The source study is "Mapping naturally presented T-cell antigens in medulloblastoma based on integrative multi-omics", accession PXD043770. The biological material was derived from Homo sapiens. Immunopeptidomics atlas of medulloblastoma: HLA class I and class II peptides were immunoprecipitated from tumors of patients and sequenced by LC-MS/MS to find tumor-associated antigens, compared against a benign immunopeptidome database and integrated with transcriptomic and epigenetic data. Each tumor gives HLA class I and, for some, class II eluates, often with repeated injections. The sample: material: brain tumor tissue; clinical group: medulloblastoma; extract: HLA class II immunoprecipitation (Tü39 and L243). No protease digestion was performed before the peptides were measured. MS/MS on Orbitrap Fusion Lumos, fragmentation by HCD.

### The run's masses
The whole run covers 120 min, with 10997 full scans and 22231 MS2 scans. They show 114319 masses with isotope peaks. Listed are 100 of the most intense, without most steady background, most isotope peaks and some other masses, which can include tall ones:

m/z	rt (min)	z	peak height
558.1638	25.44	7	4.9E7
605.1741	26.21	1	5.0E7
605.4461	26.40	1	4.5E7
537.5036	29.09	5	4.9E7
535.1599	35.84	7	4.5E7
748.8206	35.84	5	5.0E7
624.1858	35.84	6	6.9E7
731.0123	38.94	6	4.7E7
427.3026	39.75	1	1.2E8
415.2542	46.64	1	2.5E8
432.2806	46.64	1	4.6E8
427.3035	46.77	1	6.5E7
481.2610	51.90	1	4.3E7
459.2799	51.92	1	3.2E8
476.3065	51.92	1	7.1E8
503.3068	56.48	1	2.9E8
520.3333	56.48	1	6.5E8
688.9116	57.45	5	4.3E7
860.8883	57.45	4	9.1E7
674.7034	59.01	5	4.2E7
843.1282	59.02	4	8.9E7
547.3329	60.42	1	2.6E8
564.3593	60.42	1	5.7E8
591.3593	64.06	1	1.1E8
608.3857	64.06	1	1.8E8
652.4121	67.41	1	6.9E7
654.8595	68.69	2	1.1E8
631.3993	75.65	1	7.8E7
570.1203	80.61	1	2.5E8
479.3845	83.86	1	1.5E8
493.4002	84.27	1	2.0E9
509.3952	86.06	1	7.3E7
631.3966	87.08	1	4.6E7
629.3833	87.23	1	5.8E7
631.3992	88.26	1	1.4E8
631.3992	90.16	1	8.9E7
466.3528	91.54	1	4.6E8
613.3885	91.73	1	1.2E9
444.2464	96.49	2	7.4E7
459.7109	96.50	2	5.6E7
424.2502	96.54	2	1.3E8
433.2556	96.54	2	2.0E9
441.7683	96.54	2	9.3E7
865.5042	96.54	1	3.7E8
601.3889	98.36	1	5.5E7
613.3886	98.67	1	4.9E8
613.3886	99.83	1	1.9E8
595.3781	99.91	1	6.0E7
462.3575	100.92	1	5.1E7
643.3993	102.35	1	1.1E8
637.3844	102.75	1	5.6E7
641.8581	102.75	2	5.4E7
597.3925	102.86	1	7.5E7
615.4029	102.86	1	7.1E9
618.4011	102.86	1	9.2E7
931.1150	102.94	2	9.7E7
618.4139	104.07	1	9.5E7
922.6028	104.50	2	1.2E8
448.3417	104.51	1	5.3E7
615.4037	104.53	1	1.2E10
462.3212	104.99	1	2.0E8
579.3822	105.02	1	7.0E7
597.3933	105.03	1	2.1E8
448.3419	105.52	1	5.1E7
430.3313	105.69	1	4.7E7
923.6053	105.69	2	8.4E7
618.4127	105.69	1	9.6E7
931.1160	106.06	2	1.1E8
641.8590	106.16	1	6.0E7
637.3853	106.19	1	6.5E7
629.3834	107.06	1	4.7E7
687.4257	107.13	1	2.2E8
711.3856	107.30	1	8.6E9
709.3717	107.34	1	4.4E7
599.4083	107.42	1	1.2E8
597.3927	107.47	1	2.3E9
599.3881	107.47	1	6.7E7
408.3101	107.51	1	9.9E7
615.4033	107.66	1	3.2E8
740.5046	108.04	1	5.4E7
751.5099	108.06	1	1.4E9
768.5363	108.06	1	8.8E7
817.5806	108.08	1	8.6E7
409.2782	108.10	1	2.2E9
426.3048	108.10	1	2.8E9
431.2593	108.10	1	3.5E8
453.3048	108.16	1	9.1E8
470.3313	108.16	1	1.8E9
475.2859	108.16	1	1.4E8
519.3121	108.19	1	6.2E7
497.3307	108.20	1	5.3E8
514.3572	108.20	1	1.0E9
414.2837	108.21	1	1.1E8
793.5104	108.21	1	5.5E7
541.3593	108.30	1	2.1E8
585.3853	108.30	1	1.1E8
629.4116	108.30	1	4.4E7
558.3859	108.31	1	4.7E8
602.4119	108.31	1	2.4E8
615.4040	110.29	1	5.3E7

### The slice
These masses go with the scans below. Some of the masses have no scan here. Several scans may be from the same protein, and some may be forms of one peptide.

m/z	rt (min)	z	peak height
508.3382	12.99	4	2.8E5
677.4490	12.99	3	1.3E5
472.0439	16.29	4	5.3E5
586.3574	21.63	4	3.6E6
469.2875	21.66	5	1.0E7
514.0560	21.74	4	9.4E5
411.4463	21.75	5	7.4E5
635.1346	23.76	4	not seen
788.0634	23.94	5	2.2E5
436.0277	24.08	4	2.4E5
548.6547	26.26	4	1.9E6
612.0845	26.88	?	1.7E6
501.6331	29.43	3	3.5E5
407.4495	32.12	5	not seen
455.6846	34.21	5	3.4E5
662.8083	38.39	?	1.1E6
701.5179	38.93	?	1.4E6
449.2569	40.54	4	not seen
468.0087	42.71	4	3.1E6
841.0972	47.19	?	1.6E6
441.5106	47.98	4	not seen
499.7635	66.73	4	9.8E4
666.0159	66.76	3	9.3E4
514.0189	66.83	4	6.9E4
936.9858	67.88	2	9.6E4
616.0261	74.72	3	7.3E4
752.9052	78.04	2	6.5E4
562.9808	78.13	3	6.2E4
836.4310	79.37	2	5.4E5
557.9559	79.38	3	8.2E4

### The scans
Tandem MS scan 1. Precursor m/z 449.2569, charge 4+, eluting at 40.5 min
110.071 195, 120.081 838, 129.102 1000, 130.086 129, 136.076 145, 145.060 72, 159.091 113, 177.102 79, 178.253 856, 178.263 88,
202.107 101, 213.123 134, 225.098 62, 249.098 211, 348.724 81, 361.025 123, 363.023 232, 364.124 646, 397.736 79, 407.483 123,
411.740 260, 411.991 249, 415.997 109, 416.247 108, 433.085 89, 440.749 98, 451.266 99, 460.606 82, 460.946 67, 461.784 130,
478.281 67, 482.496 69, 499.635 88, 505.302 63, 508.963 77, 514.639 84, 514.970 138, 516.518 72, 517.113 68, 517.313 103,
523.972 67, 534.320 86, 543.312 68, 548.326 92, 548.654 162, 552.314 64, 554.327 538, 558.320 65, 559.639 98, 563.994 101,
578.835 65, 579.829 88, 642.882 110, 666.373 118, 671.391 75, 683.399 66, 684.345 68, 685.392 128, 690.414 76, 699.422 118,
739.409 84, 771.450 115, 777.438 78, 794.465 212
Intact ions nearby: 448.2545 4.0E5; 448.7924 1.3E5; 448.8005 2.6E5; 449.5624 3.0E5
Sequences that fit: {"KRFSFKKSFKLSGFS": 0.99}
From: Myristoylated alanine-rich C-kinase substrate (MARCKS, P29966)
Fragment assignments:
b5 666.373
b6 794.465
b6²⁺ 397.736
b7²⁺ 461.784
b8²⁺ 505.302
b9²⁺ 578.835
b10²⁺ 642.882
b11²⁺ 699.422
b13²⁺ 771.450
b13³⁺ 514.639
b6-NH3 777.438
b11-H2O²⁺ 690.414
imm F 120.081
b13³⁺+i 514.970

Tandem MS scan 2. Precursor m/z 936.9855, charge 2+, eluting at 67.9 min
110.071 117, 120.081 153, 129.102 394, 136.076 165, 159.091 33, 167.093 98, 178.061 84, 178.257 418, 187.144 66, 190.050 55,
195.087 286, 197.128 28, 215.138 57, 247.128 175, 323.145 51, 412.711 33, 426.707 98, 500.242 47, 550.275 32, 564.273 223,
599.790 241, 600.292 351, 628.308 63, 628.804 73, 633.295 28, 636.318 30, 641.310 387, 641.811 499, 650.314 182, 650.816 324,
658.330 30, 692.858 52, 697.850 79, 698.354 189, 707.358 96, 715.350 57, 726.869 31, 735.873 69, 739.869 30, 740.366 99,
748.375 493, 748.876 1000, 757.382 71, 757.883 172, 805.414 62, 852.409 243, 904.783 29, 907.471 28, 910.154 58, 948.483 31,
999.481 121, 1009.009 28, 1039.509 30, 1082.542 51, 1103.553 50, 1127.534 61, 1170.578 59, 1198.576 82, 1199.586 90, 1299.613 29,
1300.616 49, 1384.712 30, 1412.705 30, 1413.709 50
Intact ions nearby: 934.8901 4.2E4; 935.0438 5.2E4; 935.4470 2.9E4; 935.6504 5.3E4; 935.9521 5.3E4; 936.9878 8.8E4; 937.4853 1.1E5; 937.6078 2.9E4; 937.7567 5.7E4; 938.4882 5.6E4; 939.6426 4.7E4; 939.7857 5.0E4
Sequences that fit: {"[-17.0265]-QINRYGHFQATITIVE": 0.99}
From: Transmembrane glycoprotein NMB (GPNMB, Q14956)
Fragment assignments:
y2 247.128
b5 658.330
b6 715.350
b7 852.409
b8 999.481
b8²⁺ 500.242
b9 1127.534
b9²⁺ 564.273
b10 1198.576
b10²⁺ 599.790
b11 1299.613
b11²⁺ 650.314
b12 1412.705
b13²⁺ 757.382
b12-H2O²⁺ 697.850
b13-H2O²⁺ 748.375
b14-NH3²⁺ 805.414
a2 197.128
a10 1170.578
a12 1384.712
int GH-CO 167.093
int TI-CO 187.144
int GH 195.087
int TI 215.138
imm H 110.071
imm F 120.081
imm Y 136.076
b10²⁺+i 600.292
b10+i 1199.586
b12+i 1413.709

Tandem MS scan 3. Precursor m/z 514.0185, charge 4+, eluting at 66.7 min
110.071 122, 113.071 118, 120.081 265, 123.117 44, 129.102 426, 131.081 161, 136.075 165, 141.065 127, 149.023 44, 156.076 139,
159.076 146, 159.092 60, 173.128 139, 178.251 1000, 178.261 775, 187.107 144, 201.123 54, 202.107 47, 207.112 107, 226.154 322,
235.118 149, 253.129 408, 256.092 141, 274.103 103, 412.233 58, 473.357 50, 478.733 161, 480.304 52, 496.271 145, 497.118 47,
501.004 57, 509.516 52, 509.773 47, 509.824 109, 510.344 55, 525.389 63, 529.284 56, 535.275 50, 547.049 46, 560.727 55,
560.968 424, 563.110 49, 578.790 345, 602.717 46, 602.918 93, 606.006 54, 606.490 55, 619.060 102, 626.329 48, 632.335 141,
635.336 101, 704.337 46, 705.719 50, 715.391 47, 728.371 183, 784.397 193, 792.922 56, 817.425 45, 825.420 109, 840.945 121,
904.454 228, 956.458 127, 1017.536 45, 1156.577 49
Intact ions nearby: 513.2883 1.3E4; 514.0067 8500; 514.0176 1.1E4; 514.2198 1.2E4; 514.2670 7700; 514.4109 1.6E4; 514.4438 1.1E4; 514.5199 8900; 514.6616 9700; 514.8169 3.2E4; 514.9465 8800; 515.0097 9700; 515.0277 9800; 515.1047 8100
Sequences that fit: {"GTDVPKWISIMTERSVPH": 0.99}
From: Annexin A2 (ANXA2, P07355) (or a close relative)
Fragment assignments:
y1 156.076
y2 253.129
y7 825.420
y8 956.458
y8²⁺ 478.733
y9²⁺ 535.275
y10 1156.577
y10²⁺ 578.790
y11²⁺ 635.336
y12²⁺ 728.371
y14²⁺ 840.945
y14³⁺ 560.968
y16³⁺ 632.335
b2 159.076
b3 274.103
b7 784.397
y2-H2O 235.118
y11-H2O²⁺ 626.329
b2-H2O 141.065
b3-H2O 256.092
a2 131.081
precursor-H2O⁴⁺ 509.516
int PKW 412.233
imm H 110.071
imm W 159.092

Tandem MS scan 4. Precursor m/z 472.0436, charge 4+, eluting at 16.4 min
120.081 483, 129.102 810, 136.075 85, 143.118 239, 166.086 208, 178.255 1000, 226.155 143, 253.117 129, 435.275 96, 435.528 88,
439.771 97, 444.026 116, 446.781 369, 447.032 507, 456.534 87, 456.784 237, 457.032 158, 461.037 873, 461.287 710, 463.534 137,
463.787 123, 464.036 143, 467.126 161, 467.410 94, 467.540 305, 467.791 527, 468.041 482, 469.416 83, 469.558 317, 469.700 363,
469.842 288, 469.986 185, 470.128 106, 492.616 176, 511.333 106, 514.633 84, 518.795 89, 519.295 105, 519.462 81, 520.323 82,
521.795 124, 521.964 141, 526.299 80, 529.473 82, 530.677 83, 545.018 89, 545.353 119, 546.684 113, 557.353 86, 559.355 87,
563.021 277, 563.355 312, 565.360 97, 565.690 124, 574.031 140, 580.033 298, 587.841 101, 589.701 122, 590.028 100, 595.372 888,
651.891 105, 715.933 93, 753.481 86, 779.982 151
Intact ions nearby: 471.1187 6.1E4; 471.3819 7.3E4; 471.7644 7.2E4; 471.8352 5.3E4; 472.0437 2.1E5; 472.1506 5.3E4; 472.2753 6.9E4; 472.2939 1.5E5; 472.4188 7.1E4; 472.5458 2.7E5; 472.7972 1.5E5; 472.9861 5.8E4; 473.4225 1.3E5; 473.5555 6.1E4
Sequences that fit: {"TPKKKKKRFSFKKSF": 0.99}
From: Myristoylated alanine-rich C-kinase substrate (MARCKS, P29966)
Fragment assignments:
y1 166.086
y2 253.117
y9²⁺ 587.841
y10²⁺ 651.891
y11²⁺ 715.933
y12²⁺ 779.982
y12³⁺ 520.323
y13³⁺ 563.021
y14³⁺ 595.372
y14⁴⁺ 446.781
b13³⁺ 545.018
b14³⁺ 574.031
precursor-H2O⁴⁺ 467.540
precursor-NH3⁴⁺ 467.791
imm F 120.081
y14⁴⁺+i 447.032
precursor-NH3⁴⁺+i 468.041
b13³⁺+i 545.353
y13³⁺+i 563.355

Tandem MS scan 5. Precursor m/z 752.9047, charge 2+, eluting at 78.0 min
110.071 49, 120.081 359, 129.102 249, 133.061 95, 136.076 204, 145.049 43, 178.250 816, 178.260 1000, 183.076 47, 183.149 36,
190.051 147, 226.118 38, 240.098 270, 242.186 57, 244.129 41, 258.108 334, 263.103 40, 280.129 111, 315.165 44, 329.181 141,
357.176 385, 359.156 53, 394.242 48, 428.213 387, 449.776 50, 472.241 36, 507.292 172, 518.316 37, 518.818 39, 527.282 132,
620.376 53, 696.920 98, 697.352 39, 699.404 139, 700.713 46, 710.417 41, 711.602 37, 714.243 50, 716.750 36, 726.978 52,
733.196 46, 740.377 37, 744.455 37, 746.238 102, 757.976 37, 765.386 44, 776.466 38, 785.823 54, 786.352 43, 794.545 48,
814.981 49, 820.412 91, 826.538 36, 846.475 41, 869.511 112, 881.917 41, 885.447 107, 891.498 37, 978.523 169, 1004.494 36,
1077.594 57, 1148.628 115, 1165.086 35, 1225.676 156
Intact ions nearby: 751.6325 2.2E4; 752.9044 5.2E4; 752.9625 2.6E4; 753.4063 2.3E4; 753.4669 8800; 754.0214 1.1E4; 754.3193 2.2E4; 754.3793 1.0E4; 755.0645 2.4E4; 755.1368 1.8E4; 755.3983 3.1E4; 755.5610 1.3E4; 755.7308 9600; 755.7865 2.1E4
Sequences that fit: {"[+42.0106]-ASGVAVSDGVIKVFN": 0.99}
From: Cofilin-1 (CFL1, P23528)
Fragment assignments:
y1 133.061
y2 280.129
y4 507.292
y5 620.376
y7 776.466
y8 891.498
y9 978.523
y10 1077.594
y11 1148.628
b3 258.108
b4 357.176
b5 428.213
b6 527.282
b13 1225.676
y2-NH3 263.103
b2-H2O 183.076
b3-H2O 240.098
a4 329.181
int SGV-H2O 226.118
int IK 242.186
int SGV 244.129
int SGVA 315.165
int VSDG 359.156
imm F 120.081

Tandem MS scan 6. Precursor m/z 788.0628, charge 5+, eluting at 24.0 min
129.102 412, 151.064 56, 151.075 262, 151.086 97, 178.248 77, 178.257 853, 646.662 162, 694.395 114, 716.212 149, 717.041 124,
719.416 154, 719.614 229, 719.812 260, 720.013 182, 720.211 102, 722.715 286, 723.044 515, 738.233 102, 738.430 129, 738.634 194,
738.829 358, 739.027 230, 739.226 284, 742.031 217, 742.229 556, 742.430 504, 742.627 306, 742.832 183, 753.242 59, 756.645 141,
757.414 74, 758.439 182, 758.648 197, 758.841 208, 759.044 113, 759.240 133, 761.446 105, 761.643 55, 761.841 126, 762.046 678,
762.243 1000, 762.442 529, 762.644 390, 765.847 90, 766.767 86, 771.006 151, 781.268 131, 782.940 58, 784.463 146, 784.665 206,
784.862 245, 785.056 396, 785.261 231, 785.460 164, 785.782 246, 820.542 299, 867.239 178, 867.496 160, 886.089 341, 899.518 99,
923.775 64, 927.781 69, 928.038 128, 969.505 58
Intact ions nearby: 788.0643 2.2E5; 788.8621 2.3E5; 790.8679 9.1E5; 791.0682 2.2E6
Sequences that fit: no peptide assigned

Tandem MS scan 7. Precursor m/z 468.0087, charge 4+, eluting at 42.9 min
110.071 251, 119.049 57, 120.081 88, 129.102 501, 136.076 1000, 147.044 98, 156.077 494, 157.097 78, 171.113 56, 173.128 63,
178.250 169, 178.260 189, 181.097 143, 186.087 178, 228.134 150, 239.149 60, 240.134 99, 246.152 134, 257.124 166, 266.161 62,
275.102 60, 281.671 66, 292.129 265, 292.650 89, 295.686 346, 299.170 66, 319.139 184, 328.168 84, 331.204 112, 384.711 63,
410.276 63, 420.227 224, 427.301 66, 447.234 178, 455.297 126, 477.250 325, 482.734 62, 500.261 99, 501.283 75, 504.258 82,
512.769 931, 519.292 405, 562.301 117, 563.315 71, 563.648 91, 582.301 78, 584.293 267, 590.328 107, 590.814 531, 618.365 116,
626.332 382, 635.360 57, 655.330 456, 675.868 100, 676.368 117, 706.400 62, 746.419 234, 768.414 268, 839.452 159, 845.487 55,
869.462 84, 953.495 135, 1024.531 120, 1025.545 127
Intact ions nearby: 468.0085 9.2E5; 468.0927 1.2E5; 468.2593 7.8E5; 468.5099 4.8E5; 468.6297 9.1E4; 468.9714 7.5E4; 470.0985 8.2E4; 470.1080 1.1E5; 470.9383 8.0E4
Sequences that fit: {"YQKVVAGVANALAHKYH": 0.99}
From: Hemoglobin subunit beta (HBB, P68871) (or a close relative)
Fragment assignments:
y1 156.077
y2 319.139
y3 447.234
y4 584.293
y4²⁺ 292.650
y5 655.330
y5²⁺ 328.168
y6 768.414
y6²⁺ 384.711
y7 839.452
y8 953.495
y8²⁺ 477.250
y9 1024.531
y9²⁺ 512.769
y10²⁺ 562.301
y11²⁺ 590.814
y12²⁺ 626.332
y13²⁺ 675.868
b2 292.129
b3 420.227
b4 519.292
b5 618.365
b7 746.419
b8 845.487
y9-NH3²⁺ 504.258
y11-NH3²⁺ 582.301
b2-NH3 275.102
b4-H2O 501.283
int GV-CO 129.102
int GV 157.097
int VA 171.113
int AN 186.087
int VAG 228.134
int ANA 257.124
int HK 266.161
int NAL 299.170
int QKVV 455.297
int AHKY 500.261
imm H 110.071
imm Y 136.076
y13²⁺+i 676.368

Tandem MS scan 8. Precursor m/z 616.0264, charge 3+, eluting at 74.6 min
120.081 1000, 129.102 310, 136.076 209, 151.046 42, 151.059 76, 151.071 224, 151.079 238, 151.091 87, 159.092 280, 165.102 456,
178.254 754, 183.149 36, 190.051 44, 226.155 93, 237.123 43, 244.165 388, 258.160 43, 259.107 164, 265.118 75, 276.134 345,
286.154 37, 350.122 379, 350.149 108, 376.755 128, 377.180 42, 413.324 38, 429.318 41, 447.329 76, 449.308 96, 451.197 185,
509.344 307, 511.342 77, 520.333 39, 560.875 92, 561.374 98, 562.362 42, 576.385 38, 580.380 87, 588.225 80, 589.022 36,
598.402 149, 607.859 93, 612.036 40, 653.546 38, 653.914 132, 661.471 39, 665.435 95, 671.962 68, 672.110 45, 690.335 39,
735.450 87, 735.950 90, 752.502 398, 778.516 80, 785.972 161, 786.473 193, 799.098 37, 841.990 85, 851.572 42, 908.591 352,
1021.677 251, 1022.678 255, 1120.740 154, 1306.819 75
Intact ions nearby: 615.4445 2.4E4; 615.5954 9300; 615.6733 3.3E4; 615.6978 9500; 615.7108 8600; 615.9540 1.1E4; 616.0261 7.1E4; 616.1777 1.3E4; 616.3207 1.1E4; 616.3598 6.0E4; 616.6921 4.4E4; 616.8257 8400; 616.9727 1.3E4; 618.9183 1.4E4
Sequences that fit: {"FQTYWVLGVPKAVLPK": 0.99}
From: 5'-3' exonuclease PLD4 (PLD4, Q96BZ4)
Fragment assignments:
y2 244.165
y7 752.502
y7²⁺ 376.755
y8 851.572
y9 908.591
y10 1021.677
y10²⁺ 511.342
y11 1120.740
y11²⁺ 560.875
y12 1306.819
y12²⁺ 653.914
y13²⁺ 735.450
y14²⁺ 785.972
b2 276.134
b3 377.180
y1-H2O 129.102
y2-H2O 226.155
b2-NH3 259.107
int TY-CO 237.123
int WV-CO 258.160
int TY 265.118
int WV 286.154
int YW 350.149
int TYW 451.197
int PKAVL 509.344
imm F 120.081
imm Y 136.076
imm W 159.092
y11²⁺+i 561.374
y13²⁺+i 735.950
y14²⁺+i 786.473
y10+i 1022.678

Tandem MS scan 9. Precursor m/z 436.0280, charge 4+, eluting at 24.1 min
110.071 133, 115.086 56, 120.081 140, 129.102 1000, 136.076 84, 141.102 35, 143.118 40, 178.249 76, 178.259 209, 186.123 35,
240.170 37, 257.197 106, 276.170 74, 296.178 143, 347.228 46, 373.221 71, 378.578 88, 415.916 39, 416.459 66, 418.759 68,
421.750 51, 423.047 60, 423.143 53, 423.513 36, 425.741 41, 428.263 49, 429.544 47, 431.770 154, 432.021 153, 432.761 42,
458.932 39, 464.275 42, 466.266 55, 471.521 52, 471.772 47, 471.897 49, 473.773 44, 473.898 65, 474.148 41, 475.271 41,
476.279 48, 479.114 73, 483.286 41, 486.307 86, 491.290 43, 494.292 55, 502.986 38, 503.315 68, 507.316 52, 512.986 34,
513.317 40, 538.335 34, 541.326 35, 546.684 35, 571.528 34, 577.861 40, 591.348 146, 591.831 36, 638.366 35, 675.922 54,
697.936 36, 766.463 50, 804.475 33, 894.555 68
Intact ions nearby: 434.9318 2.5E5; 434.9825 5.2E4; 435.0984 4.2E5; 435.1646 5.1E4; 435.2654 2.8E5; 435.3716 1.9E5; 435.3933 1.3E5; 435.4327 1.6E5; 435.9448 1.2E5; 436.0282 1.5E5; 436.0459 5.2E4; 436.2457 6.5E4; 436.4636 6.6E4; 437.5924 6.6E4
Sequences that fit: {"KKKKFSFKKPFKLS": 0.99}
From: MARCKS-related protein (MARCKSL1, P49006)
Fragment assignments:
y3 347.228
y4 494.292
y5 591.348
y5²⁺ 296.178
y9²⁺ 541.326
y13³⁺ 538.335
b2 257.197
b2²⁺ 129.102
b7 894.555
b11²⁺ 697.936
b2-NH3 240.170
b8-NH3²⁺ 503.315
precursor-NH3⁴⁺ 431.770
int KF 276.170
int KPF 373.221
int PFKL 486.307
imm F 120.081
precursor-NH3⁴⁺+i 432.021

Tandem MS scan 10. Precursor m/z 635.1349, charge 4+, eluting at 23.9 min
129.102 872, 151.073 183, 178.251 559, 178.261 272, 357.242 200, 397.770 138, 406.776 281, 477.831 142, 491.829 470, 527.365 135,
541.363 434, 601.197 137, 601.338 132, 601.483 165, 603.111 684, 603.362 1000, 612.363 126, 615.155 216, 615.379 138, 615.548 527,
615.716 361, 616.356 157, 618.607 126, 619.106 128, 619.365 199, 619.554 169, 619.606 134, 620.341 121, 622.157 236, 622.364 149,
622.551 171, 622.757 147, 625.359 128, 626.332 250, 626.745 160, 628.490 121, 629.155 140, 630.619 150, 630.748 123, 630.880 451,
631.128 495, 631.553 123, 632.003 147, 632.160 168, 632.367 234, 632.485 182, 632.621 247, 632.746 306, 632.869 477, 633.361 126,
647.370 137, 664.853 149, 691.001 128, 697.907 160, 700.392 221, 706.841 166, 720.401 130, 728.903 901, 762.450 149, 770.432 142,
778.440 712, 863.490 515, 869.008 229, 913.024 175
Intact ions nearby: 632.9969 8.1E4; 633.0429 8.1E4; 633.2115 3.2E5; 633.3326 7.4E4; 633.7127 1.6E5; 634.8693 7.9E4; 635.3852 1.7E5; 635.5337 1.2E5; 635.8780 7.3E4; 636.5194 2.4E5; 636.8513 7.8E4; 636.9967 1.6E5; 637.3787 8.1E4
Sequences that fit: {"AKRTKKVGIVGKYGTRYGASLRK": 0.60}
From: Large ribosomal subunit protein eL43 (RPL37A, P61513), if the peptide is right
Fragment assignments:
y12²⁺ 700.392
y13²⁺ 728.903
y14²⁺ 778.440
y16²⁺ 863.490
y17²⁺ 913.024
b6²⁺ 357.242
b7²⁺ 406.776
b9²⁺ 491.829
b10²⁺ 541.363
y1-H2O 129.102
b7-H2O²⁺ 397.770
precursor-NH3⁴⁺ 630.880
precursor-NH3⁴⁺+i 631.128

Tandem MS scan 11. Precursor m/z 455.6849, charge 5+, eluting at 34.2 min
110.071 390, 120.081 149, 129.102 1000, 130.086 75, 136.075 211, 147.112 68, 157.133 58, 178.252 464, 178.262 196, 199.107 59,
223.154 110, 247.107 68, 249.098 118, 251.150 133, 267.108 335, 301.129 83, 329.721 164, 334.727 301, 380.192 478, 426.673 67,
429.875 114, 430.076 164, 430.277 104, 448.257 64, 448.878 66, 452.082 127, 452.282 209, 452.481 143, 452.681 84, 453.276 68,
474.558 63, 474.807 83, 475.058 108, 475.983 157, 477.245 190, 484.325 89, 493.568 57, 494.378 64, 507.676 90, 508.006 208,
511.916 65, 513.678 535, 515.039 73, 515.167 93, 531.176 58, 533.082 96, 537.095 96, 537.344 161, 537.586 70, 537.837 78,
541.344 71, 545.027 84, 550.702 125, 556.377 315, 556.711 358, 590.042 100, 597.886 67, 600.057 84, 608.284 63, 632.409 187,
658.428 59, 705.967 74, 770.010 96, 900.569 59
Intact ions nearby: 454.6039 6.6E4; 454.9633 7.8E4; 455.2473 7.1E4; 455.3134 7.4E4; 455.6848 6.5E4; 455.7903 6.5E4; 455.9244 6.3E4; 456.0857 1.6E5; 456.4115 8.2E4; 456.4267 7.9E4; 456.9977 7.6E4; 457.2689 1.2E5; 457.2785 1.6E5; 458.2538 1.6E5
Sequences that fit: {"[+42.0106]-SHLPMKLLRKKIEKRNLK": 0.99}
From: ATP-dependent RNA helicase DDX18 (DDX18, Q9NVP1)
Fragment assignments:
y1 147.112
y5 658.428
y5²⁺ 329.721
y7 900.569
y11³⁺ 475.983
y12²⁺ 770.010
y12³⁺ 513.678
y13³⁺ 556.377
y14³⁺ 600.057
y15³⁺ 632.409
y17⁵⁺ 429.875
b2 267.108
b3 380.192
b4 477.245
b5 608.284
y1-H2O 129.102
y1-NH3 130.086
b2-H2O 249.098
precursor-H2O⁵⁺ 452.082
precursor-NH3⁵⁺ 452.282
imm H 110.071
y17⁵⁺+i 430.076
y17⁵⁺+2i 430.277
precursor-NH3⁵⁺+i 452.481
precursor-NH3⁵⁺+2i 452.681
y13³⁺+i 556.711

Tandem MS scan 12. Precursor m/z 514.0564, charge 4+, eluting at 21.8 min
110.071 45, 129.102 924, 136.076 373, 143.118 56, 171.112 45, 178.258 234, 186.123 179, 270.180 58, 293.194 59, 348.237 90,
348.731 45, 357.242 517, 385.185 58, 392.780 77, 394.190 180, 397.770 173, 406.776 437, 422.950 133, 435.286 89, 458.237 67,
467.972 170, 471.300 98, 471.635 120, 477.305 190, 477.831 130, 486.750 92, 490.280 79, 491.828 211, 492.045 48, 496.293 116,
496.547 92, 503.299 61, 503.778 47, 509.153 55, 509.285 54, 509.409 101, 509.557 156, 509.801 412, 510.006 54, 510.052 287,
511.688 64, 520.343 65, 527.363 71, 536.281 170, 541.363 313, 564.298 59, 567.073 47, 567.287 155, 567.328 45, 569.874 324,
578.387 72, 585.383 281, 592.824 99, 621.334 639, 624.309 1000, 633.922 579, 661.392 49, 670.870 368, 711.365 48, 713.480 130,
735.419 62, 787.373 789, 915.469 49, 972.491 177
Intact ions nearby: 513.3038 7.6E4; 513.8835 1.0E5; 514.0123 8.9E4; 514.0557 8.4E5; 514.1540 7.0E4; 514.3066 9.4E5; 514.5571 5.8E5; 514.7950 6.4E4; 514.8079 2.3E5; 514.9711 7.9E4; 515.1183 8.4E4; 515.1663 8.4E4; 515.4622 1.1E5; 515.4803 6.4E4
Sequences that fit: {"AKRTKKVGIVGKYGTRYGA": 0.99}
From: Large ribosomal subunit protein eL43 (RPL37A, P61513)
Fragment assignments:
y5 567.287
y6 624.309
y7 787.373
y7²⁺ 394.190
y8 915.469
y8²⁺ 458.237
y9 972.491
y9²⁺ 486.750
y10²⁺ 536.281
y11²⁺ 592.824
y12²⁺ 621.334
y13²⁺ 670.870
y14³⁺ 490.280
y18³⁺ 661.392
y18⁴⁺ 496.293
b5 585.383
b5²⁺ 293.194
b6 713.480
b6²⁺ 357.242
b7²⁺ 406.776
b8²⁺ 435.286
b9²⁺ 491.828
b10²⁺ 541.363
b11²⁺ 569.874
b12²⁺ 633.922
b12³⁺ 422.950
b13³⁺ 477.305
y7-H2O²⁺ 385.185
b6-H2O²⁺ 348.237
b6-NH3²⁺ 348.731
b7-H2O²⁺ 397.770
precursor-H2O⁴⁺ 509.557
precursor-NH3⁴⁺ 509.801
int GI-CO 143.118
int GI 171.112
int GK 186.123
int VGI 270.180
imm Y 136.076
y18⁴⁺+i 496.547
precursor-NH3⁴⁺+i 510.052

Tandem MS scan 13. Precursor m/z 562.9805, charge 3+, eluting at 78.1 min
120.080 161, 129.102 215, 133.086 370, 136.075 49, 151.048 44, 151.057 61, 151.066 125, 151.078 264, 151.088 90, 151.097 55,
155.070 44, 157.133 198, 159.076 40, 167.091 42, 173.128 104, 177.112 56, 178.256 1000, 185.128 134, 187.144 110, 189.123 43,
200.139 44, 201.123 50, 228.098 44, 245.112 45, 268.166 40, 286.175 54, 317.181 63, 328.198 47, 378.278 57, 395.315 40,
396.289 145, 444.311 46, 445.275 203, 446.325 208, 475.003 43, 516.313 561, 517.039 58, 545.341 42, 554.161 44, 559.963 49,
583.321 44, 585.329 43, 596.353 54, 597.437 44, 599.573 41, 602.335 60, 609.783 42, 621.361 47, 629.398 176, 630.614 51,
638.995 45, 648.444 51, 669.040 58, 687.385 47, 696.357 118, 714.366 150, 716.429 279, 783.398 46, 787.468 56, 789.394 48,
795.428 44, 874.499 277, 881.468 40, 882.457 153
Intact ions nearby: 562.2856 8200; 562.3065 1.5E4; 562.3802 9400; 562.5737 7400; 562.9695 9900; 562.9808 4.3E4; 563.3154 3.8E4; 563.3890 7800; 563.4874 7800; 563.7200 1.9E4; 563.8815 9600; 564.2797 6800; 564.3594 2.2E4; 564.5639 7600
Sequences that fit: {"LATLADEVSASLAKQGL": 0.99}
From: Microtubule-associated protein tau (MAPT, P10636)
Fragment assignments:
y2 189.123
y3 317.181
y4 445.275
y5 516.313
y6 629.398
y7 716.429
y8 787.468
y9 874.499
b2 185.128
b3 286.175
b6 585.329
b7 714.366
b3-H2O 268.166
b7-H2O 696.357
b8-H2O 795.428
b9-H2O 882.457
a2 157.133
int AKQ 328.198

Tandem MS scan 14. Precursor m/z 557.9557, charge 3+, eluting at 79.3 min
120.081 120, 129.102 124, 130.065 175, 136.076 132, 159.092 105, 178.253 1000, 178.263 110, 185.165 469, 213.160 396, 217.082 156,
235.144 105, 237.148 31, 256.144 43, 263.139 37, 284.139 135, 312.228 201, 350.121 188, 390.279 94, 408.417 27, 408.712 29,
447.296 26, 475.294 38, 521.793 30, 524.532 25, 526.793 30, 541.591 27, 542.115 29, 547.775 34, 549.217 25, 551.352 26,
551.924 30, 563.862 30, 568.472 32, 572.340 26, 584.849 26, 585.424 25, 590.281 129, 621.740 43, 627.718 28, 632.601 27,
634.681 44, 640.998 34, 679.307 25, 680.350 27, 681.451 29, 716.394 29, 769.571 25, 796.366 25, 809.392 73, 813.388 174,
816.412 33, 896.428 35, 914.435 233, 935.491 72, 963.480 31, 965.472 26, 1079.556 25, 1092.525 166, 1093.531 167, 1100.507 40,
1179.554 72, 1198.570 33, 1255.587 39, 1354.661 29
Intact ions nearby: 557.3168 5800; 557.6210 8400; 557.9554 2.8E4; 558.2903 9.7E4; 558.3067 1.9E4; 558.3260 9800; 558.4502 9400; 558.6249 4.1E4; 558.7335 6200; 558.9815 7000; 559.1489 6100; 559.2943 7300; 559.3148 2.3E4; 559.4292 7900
Sequences that fit: {"LVVYPWTQRFFES": 0.99}
From: Hemoglobin subunit beta (HBB, P68871) (or a close relative)
Fragment assignments:
y6 813.388
y7 914.435
y8 1100.507
b2 213.160
b3 312.228
b4 475.294
b5 572.340
y2-H2O 217.082
y6-NH3 796.366
y7-H2O 896.428
y9-H2O 1179.554
y9-H2O²⁺ 590.281
a2 185.165
a4 447.296
int VY-CO 235.144
int PW-CO 256.144
int VY 263.139
int PW 284.139
int PWTQRF 816.412
imm F 120.081
imm Y 136.076
imm W 159.092

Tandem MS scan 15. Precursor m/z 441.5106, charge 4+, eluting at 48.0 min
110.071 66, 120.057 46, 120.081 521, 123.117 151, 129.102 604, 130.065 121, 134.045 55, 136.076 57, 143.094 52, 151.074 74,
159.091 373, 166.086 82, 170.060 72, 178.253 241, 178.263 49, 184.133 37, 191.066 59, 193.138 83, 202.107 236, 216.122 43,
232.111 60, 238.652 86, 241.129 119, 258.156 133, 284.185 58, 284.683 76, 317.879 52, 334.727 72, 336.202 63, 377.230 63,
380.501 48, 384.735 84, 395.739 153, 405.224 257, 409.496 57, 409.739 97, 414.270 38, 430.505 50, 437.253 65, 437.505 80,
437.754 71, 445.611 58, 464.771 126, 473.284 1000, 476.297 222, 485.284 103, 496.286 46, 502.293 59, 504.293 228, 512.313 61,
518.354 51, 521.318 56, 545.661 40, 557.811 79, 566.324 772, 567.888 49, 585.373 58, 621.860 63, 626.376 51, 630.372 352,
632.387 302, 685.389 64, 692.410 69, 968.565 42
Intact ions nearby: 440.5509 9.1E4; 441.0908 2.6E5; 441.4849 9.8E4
Sequences that fit: {"TRFVKWPRYIRLQ": 0.99}
From: Large ribosomal subunit protein eL8 (RPL7A, P62424)
Fragment assignments:
y5 692.410
y7²⁺ 473.284
y8²⁺ 566.324
y9²⁺ 630.372
b2 258.156
b3 405.224
b4 504.293
b5 632.387
b6²⁺ 409.739
y7-NH3²⁺ 464.771
y8-NH3²⁺ 557.811
y9-NH3²⁺ 621.860
b2-NH3 241.129
a3 377.230
a4 476.297
precursor-NH3⁴⁺ 437.253
imm F 120.081
imm Y 136.076
imm W 159.091
precursor-NH3⁴⁺+i 437.505
precursor-NH3⁴⁺+2i 437.754

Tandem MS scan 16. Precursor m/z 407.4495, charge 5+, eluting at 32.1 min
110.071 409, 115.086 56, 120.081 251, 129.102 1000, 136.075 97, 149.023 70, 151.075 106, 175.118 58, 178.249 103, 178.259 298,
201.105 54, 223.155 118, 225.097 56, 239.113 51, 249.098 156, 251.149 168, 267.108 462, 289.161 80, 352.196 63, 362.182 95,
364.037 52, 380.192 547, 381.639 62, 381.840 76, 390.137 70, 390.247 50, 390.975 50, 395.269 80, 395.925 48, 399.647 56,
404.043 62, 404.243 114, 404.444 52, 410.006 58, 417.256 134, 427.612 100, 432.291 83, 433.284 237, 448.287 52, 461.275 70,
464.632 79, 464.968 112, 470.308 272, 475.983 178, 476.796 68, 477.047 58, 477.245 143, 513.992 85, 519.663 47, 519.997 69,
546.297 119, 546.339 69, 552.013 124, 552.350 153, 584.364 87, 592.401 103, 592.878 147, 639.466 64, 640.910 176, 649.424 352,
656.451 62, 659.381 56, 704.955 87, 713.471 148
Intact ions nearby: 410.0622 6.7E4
Relative to scan 11, this peptide measures about 241.18 Da lighter. The peaks in common include that scan's b2, b3 and b4. Moved by the same mass, divided by the ion's charge: scan 11's y5 to 417.256 (y3 here), y7 to 659.381 (y5 here), y12²⁺ to 649.424 (y10²⁺ here), y12³⁺ to 433.284 (y10³⁺ here), y13³⁺ to 475.983 (y11³⁺ here).
Sequences that fit: {"[+42.0106]-SHLPMKLLRKKIEKRN": 0.99}
From: ATP-dependent RNA helicase DDX18 (DDX18, Q9NVP1)
Fragment assignments:
y2 289.161
y3 417.256
y4 546.297
y5 659.381
y9²⁺ 592.878
y10²⁺ 649.424
y10³⁺ 433.284
y11²⁺ 713.471
y11³⁺ 475.983
y12³⁺ 519.663
y13³⁺ 552.013
y15⁵⁺ 381.639
b2 267.108
b3 380.192
b4 477.245
y9-NH3²⁺ 584.364
y10-NH3²⁺ 640.910
y11-NH3²⁺ 704.955
b2-H2O 249.098
b3-H2O 362.182
a2 239.113
a3 352.196
precursor-NH3⁵⁺ 404.043
int HL-CO 223.155
int HL 251.149
imm H 110.071
y15⁵⁺+i 381.840
precursor-NH3⁵⁺+i 404.243
precursor-NH3⁵⁺+2i 404.444
y12³⁺+i 519.997
y13³⁺+i 552.350

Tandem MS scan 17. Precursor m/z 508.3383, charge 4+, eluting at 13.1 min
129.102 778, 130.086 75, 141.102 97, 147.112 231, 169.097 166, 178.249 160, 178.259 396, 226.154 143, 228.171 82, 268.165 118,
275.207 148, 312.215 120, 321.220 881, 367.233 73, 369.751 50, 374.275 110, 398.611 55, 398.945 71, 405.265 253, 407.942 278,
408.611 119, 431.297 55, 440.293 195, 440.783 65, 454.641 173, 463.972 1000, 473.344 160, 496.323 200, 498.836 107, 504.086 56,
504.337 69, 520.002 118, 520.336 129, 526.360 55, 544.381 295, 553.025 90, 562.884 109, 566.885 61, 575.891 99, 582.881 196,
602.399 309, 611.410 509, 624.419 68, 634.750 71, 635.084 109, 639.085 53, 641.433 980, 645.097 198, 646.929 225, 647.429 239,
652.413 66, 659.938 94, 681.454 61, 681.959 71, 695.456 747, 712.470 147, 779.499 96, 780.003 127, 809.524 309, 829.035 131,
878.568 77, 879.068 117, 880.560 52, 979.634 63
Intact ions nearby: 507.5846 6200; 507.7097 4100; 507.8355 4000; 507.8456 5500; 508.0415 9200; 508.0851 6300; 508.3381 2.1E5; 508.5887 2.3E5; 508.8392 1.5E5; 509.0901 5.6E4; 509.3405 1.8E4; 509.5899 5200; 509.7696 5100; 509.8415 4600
Sequences that fit: {"PKGKKAKGKKVAPAPAVVKK": 0.99}
From: Large ribosomal subunit protein eL8 (RPL7A, P62424)
Fragment assignments:
y1 147.112
y2 275.207
y3 374.275
y4 473.344
y5 544.381
y6 641.433
y6²⁺ 321.220
y7 712.470
y8 809.524
y8²⁺ 405.265
y9 880.560
y9²⁺ 440.783
y10 979.634
y13²⁺ 646.929
y18³⁺ 602.399
y19³⁺ 645.097
b2 226.154
b7²⁺ 369.751
b10²⁺ 526.360
b11²⁺ 575.891
b12²⁺ 611.410
b12³⁺ 407.942
b13²⁺ 659.938
b13³⁺ 440.293
b14²⁺ 695.456
b14³⁺ 463.972
b15³⁺ 496.323
b16²⁺ 779.499
b16³⁺ 520.002
b17²⁺ 829.035
b17³⁺ 553.025
b18²⁺ 878.568
y1-H2O 129.102
y1-NH3 130.086
b11-H2O²⁺ 566.885
precursor-NH3⁴⁺ 504.086
int AP-CO 141.102
int AP 169.097
int KV 228.171
int VAP 268.165
int PAVV 367.233
precursor-NH3⁴⁺+i 504.337
b16³⁺+i 520.336
y13²⁺+i 647.429
b16²⁺+i 780.003
b18²⁺+i 879.068

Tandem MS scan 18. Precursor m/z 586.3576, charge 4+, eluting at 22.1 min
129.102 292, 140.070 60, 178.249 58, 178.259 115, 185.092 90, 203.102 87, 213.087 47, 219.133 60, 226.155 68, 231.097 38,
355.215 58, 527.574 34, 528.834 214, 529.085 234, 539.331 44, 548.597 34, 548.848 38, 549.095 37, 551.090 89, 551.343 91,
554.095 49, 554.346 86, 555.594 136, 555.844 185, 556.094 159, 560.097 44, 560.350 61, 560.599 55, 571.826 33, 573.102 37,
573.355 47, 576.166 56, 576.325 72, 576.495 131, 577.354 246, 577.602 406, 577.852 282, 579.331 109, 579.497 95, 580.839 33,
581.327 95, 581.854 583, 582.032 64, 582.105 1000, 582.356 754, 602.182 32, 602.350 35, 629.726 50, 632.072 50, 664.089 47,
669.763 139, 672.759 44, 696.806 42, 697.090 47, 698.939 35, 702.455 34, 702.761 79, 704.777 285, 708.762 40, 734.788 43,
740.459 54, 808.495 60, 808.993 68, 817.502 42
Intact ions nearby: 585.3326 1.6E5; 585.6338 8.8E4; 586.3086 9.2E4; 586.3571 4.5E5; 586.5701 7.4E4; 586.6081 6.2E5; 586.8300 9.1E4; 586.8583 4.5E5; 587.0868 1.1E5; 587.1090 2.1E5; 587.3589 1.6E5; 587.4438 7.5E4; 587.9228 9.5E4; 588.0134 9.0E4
Sequences that fit: {"ETPKKKKKRFSFKKSFKLS": 0.90}
From: Myristoylated alanine-rich C-kinase substrate (MARCKS, P29966)
Fragment assignments:
y2 219.133
y5 581.327
y6²⁺ 355.215
y15³⁺ 629.726
y17³⁺ 704.777
y17⁴⁺ 528.834
y18⁴⁺ 554.095
b2 231.097
b13²⁺ 817.502
b17³⁺ 708.762
b2-H2O 213.087
b9-NH3²⁺ 554.346
b13-H2O²⁺ 808.495
a2 203.102
precursor-H2O⁴⁺ 581.854
precursor-NH3⁴⁺ 582.105
y17⁴⁺+i 529.085
precursor-NH3⁴⁺+i 582.356
b13-H2O²⁺+i 808.993

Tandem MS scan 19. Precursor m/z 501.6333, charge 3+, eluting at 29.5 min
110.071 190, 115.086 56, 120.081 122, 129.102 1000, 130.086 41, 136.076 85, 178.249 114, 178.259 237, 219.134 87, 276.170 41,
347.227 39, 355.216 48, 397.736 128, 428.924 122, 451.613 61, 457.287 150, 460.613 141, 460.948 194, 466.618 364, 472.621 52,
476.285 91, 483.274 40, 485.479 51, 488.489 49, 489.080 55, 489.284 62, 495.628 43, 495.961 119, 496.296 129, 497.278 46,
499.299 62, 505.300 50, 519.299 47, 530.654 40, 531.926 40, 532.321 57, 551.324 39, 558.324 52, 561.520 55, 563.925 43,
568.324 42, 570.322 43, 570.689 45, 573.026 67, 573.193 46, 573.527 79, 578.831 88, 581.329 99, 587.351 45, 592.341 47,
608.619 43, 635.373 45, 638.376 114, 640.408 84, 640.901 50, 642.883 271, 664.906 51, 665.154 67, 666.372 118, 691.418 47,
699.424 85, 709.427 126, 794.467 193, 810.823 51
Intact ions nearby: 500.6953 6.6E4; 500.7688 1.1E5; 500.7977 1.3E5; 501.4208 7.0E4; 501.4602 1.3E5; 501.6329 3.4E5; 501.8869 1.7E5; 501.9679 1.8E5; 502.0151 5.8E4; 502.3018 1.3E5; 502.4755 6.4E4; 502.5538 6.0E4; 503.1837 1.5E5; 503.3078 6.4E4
Relative to scan 1, this peptide measures about 291.12 Da lighter. Shared peaks include scan 1's b5, b6, b6²⁺, b8²⁺, b9²⁺, b10²⁺ and b11²⁺.
Sequences that fit: {"KRFSFKKSFKLS": 0.99}
From: Myristoylated alanine-rich C-kinase substrate (MARCKS, P29966)
Fragment assignments:
y2 219.134
y3 347.227
y5 581.329
y6 709.427
y6²⁺ 355.216
b4 519.299
b5 666.372
b6 794.467
b6²⁺ 397.736
b8²⁺ 505.300
b9²⁺ 578.831
b10²⁺ 642.883
b11²⁺ 699.424
y4-H2O 476.285
y6-H2O 691.418
b8-H2O²⁺ 496.296
b9-NH3²⁺ 570.322
a5 638.376
precursor-H2O³⁺ 495.628
precursor-NH3³⁺ 495.961
imm F 120.081

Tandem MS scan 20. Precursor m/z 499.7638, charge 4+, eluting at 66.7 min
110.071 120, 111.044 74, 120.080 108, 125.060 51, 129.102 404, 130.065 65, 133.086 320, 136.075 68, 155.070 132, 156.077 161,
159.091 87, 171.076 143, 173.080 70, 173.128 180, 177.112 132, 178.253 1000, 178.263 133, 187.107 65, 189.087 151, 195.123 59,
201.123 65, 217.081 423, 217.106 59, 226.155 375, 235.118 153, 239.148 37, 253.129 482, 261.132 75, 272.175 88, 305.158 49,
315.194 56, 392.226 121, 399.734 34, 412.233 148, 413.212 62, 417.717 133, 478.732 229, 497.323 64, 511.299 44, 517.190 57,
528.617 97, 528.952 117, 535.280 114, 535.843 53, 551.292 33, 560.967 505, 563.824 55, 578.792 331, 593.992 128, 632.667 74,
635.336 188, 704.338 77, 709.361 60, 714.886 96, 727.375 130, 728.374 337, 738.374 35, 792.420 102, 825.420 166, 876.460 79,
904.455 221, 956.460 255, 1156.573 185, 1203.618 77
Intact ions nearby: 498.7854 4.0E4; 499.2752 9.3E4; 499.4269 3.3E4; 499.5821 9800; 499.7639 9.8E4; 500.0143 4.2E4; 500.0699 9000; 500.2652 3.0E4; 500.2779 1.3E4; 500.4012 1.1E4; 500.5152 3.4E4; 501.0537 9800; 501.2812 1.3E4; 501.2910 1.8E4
Against scan 3, this peptide measures about 57.02 Da lighter. Recurring here: scan 3's y8, y8²⁺, y9²⁺, y10, y10²⁺, y11²⁺, y12²⁺ and y14³⁺. Moved by the same mass: scan 3's b3 to 217.081 (b2 here), b7 to 727.375 (b6 here).
Sequences that fit: {"TDVPKWISIMTERSVPH": 0.99}
From: Annexin A2 (ANXA2, P07355) (or a close relative)
Fragment assignments:
y1 156.077
y2 253.129
y7 825.420
y7²⁺ 413.212
y8 956.460
y8²⁺ 478.732
y9²⁺ 535.280
y10 1156.573
y10²⁺ 578.792
y11²⁺ 635.336
y12²⁺ 728.374
y13²⁺ 792.420
y13³⁺ 528.617
y14³⁺ 560.967
y15³⁺ 593.992
b2 217.081
b6 727.375
y2-H2O 235.118
b6-H2O 709.361
a2 189.087
int IS-CO 173.128
int SV 187.107
int IS 201.123
int PK 226.155
int PKW 412.233
int VPKW 511.299
imm H 110.071
imm W 159.091
y13³⁺+i 528.952

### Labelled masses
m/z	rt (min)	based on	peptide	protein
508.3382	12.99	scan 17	PKGKKAKGKKVAPAPAVVKK	RPL7A
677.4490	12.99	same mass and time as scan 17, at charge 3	PKGKKAKGKKVAPAPAVVKK	RPL7A
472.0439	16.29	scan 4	TPKKKKKRFSFKKSF	MARCKS
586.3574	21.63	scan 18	ETPKKKKKRFSFKKSFKLS	MARCKS
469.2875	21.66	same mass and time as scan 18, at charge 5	ETPKKKKKRFSFKKSFKLS	MARCKS
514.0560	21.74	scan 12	AKRTKKVGIVGKYGTRYGA	RPL37A
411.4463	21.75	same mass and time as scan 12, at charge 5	AKRTKKVGIVGKYGTRYGA	RPL37A
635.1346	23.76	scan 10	AKRTKKVGIVGKYGTRYGASLRK (uncertain)	RPL37A, if the peptide is right
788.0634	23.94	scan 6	no label	-
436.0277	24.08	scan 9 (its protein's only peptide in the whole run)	KKKKFSFKKPFKLS	MARCKSL1 (rests on one peptide)
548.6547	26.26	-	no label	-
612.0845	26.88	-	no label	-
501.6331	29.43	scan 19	KRFSFKKSFKLS	MARCKS
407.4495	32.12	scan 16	[+42.0106]-SHLPMKLLRKKIEKRN	DDX18
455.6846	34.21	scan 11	[+42.0106]-SHLPMKLLRKKIEKRNLK	DDX18
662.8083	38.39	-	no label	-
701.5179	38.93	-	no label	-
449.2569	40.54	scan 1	KRFSFKKSFKLSGFS	MARCKS
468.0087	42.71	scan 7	YQKVVAGVANALAHKYH	HBB (or a close relative)
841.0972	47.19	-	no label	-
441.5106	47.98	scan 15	TRFVKWPRYIRLQ	RPL7A
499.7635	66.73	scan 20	TDVPKWISIMTERSVPH	ANXA2 (or a close relative)
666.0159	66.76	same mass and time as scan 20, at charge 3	TDVPKWISIMTERSVPH	ANXA2 (or a close relative)
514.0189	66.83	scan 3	GTDVPKWISIMTERSVPH	ANXA2 (or a close relative)
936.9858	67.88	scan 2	[-17.0265]-QINRYGHFQATITIVE	GPNMB
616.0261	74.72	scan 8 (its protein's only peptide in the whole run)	FQTYWVLGVPKAVLPK	PLD4 (rests on one peptide)
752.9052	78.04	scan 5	[+42.0106]-ASGVAVSDGVIKVFN	CFL1
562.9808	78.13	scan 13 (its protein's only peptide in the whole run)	LATLADEVSASLAKQGL	MAPT (rests on one peptide)
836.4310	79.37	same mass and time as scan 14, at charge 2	LVVYPWTQRFFES	HBB (or a close relative)
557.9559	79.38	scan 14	LVVYPWTQRFFES	HBB (or a close relative)

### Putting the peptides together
- Scans 1, 4, 18 and 19: 4 peptides of Myristoylated alanine-rich C-kinase substrate (MARCKS, P29966). These scans cover residues 149-170 of its 332 residues.
- Scans 3 and 20: 2 peptides of Annexin A2 (ANXA2, P07355). These scans cover residues 207-224 of its 339 residues. Each could also come from a close relative.
- Scans 7 and 14: 2 peptides of Hemoglobin subunit beta (HBB, P68871). These scans cover residues 33-45 and 131-147 of its 147 residues. Each could also come from a close relative.
- Scans 11 and 16: 2 peptides of ATP-dependent RNA helicase DDX18 (DDX18, Q9NVP1). These scans cover residues 2-19 of its 670 residues.
- Scans 15 and 17: 2 peptides of Large ribosomal subunit protein eL8 (RPL7A, P62424). These scans cover residues 2-21 and 52-64 of its 266 residues.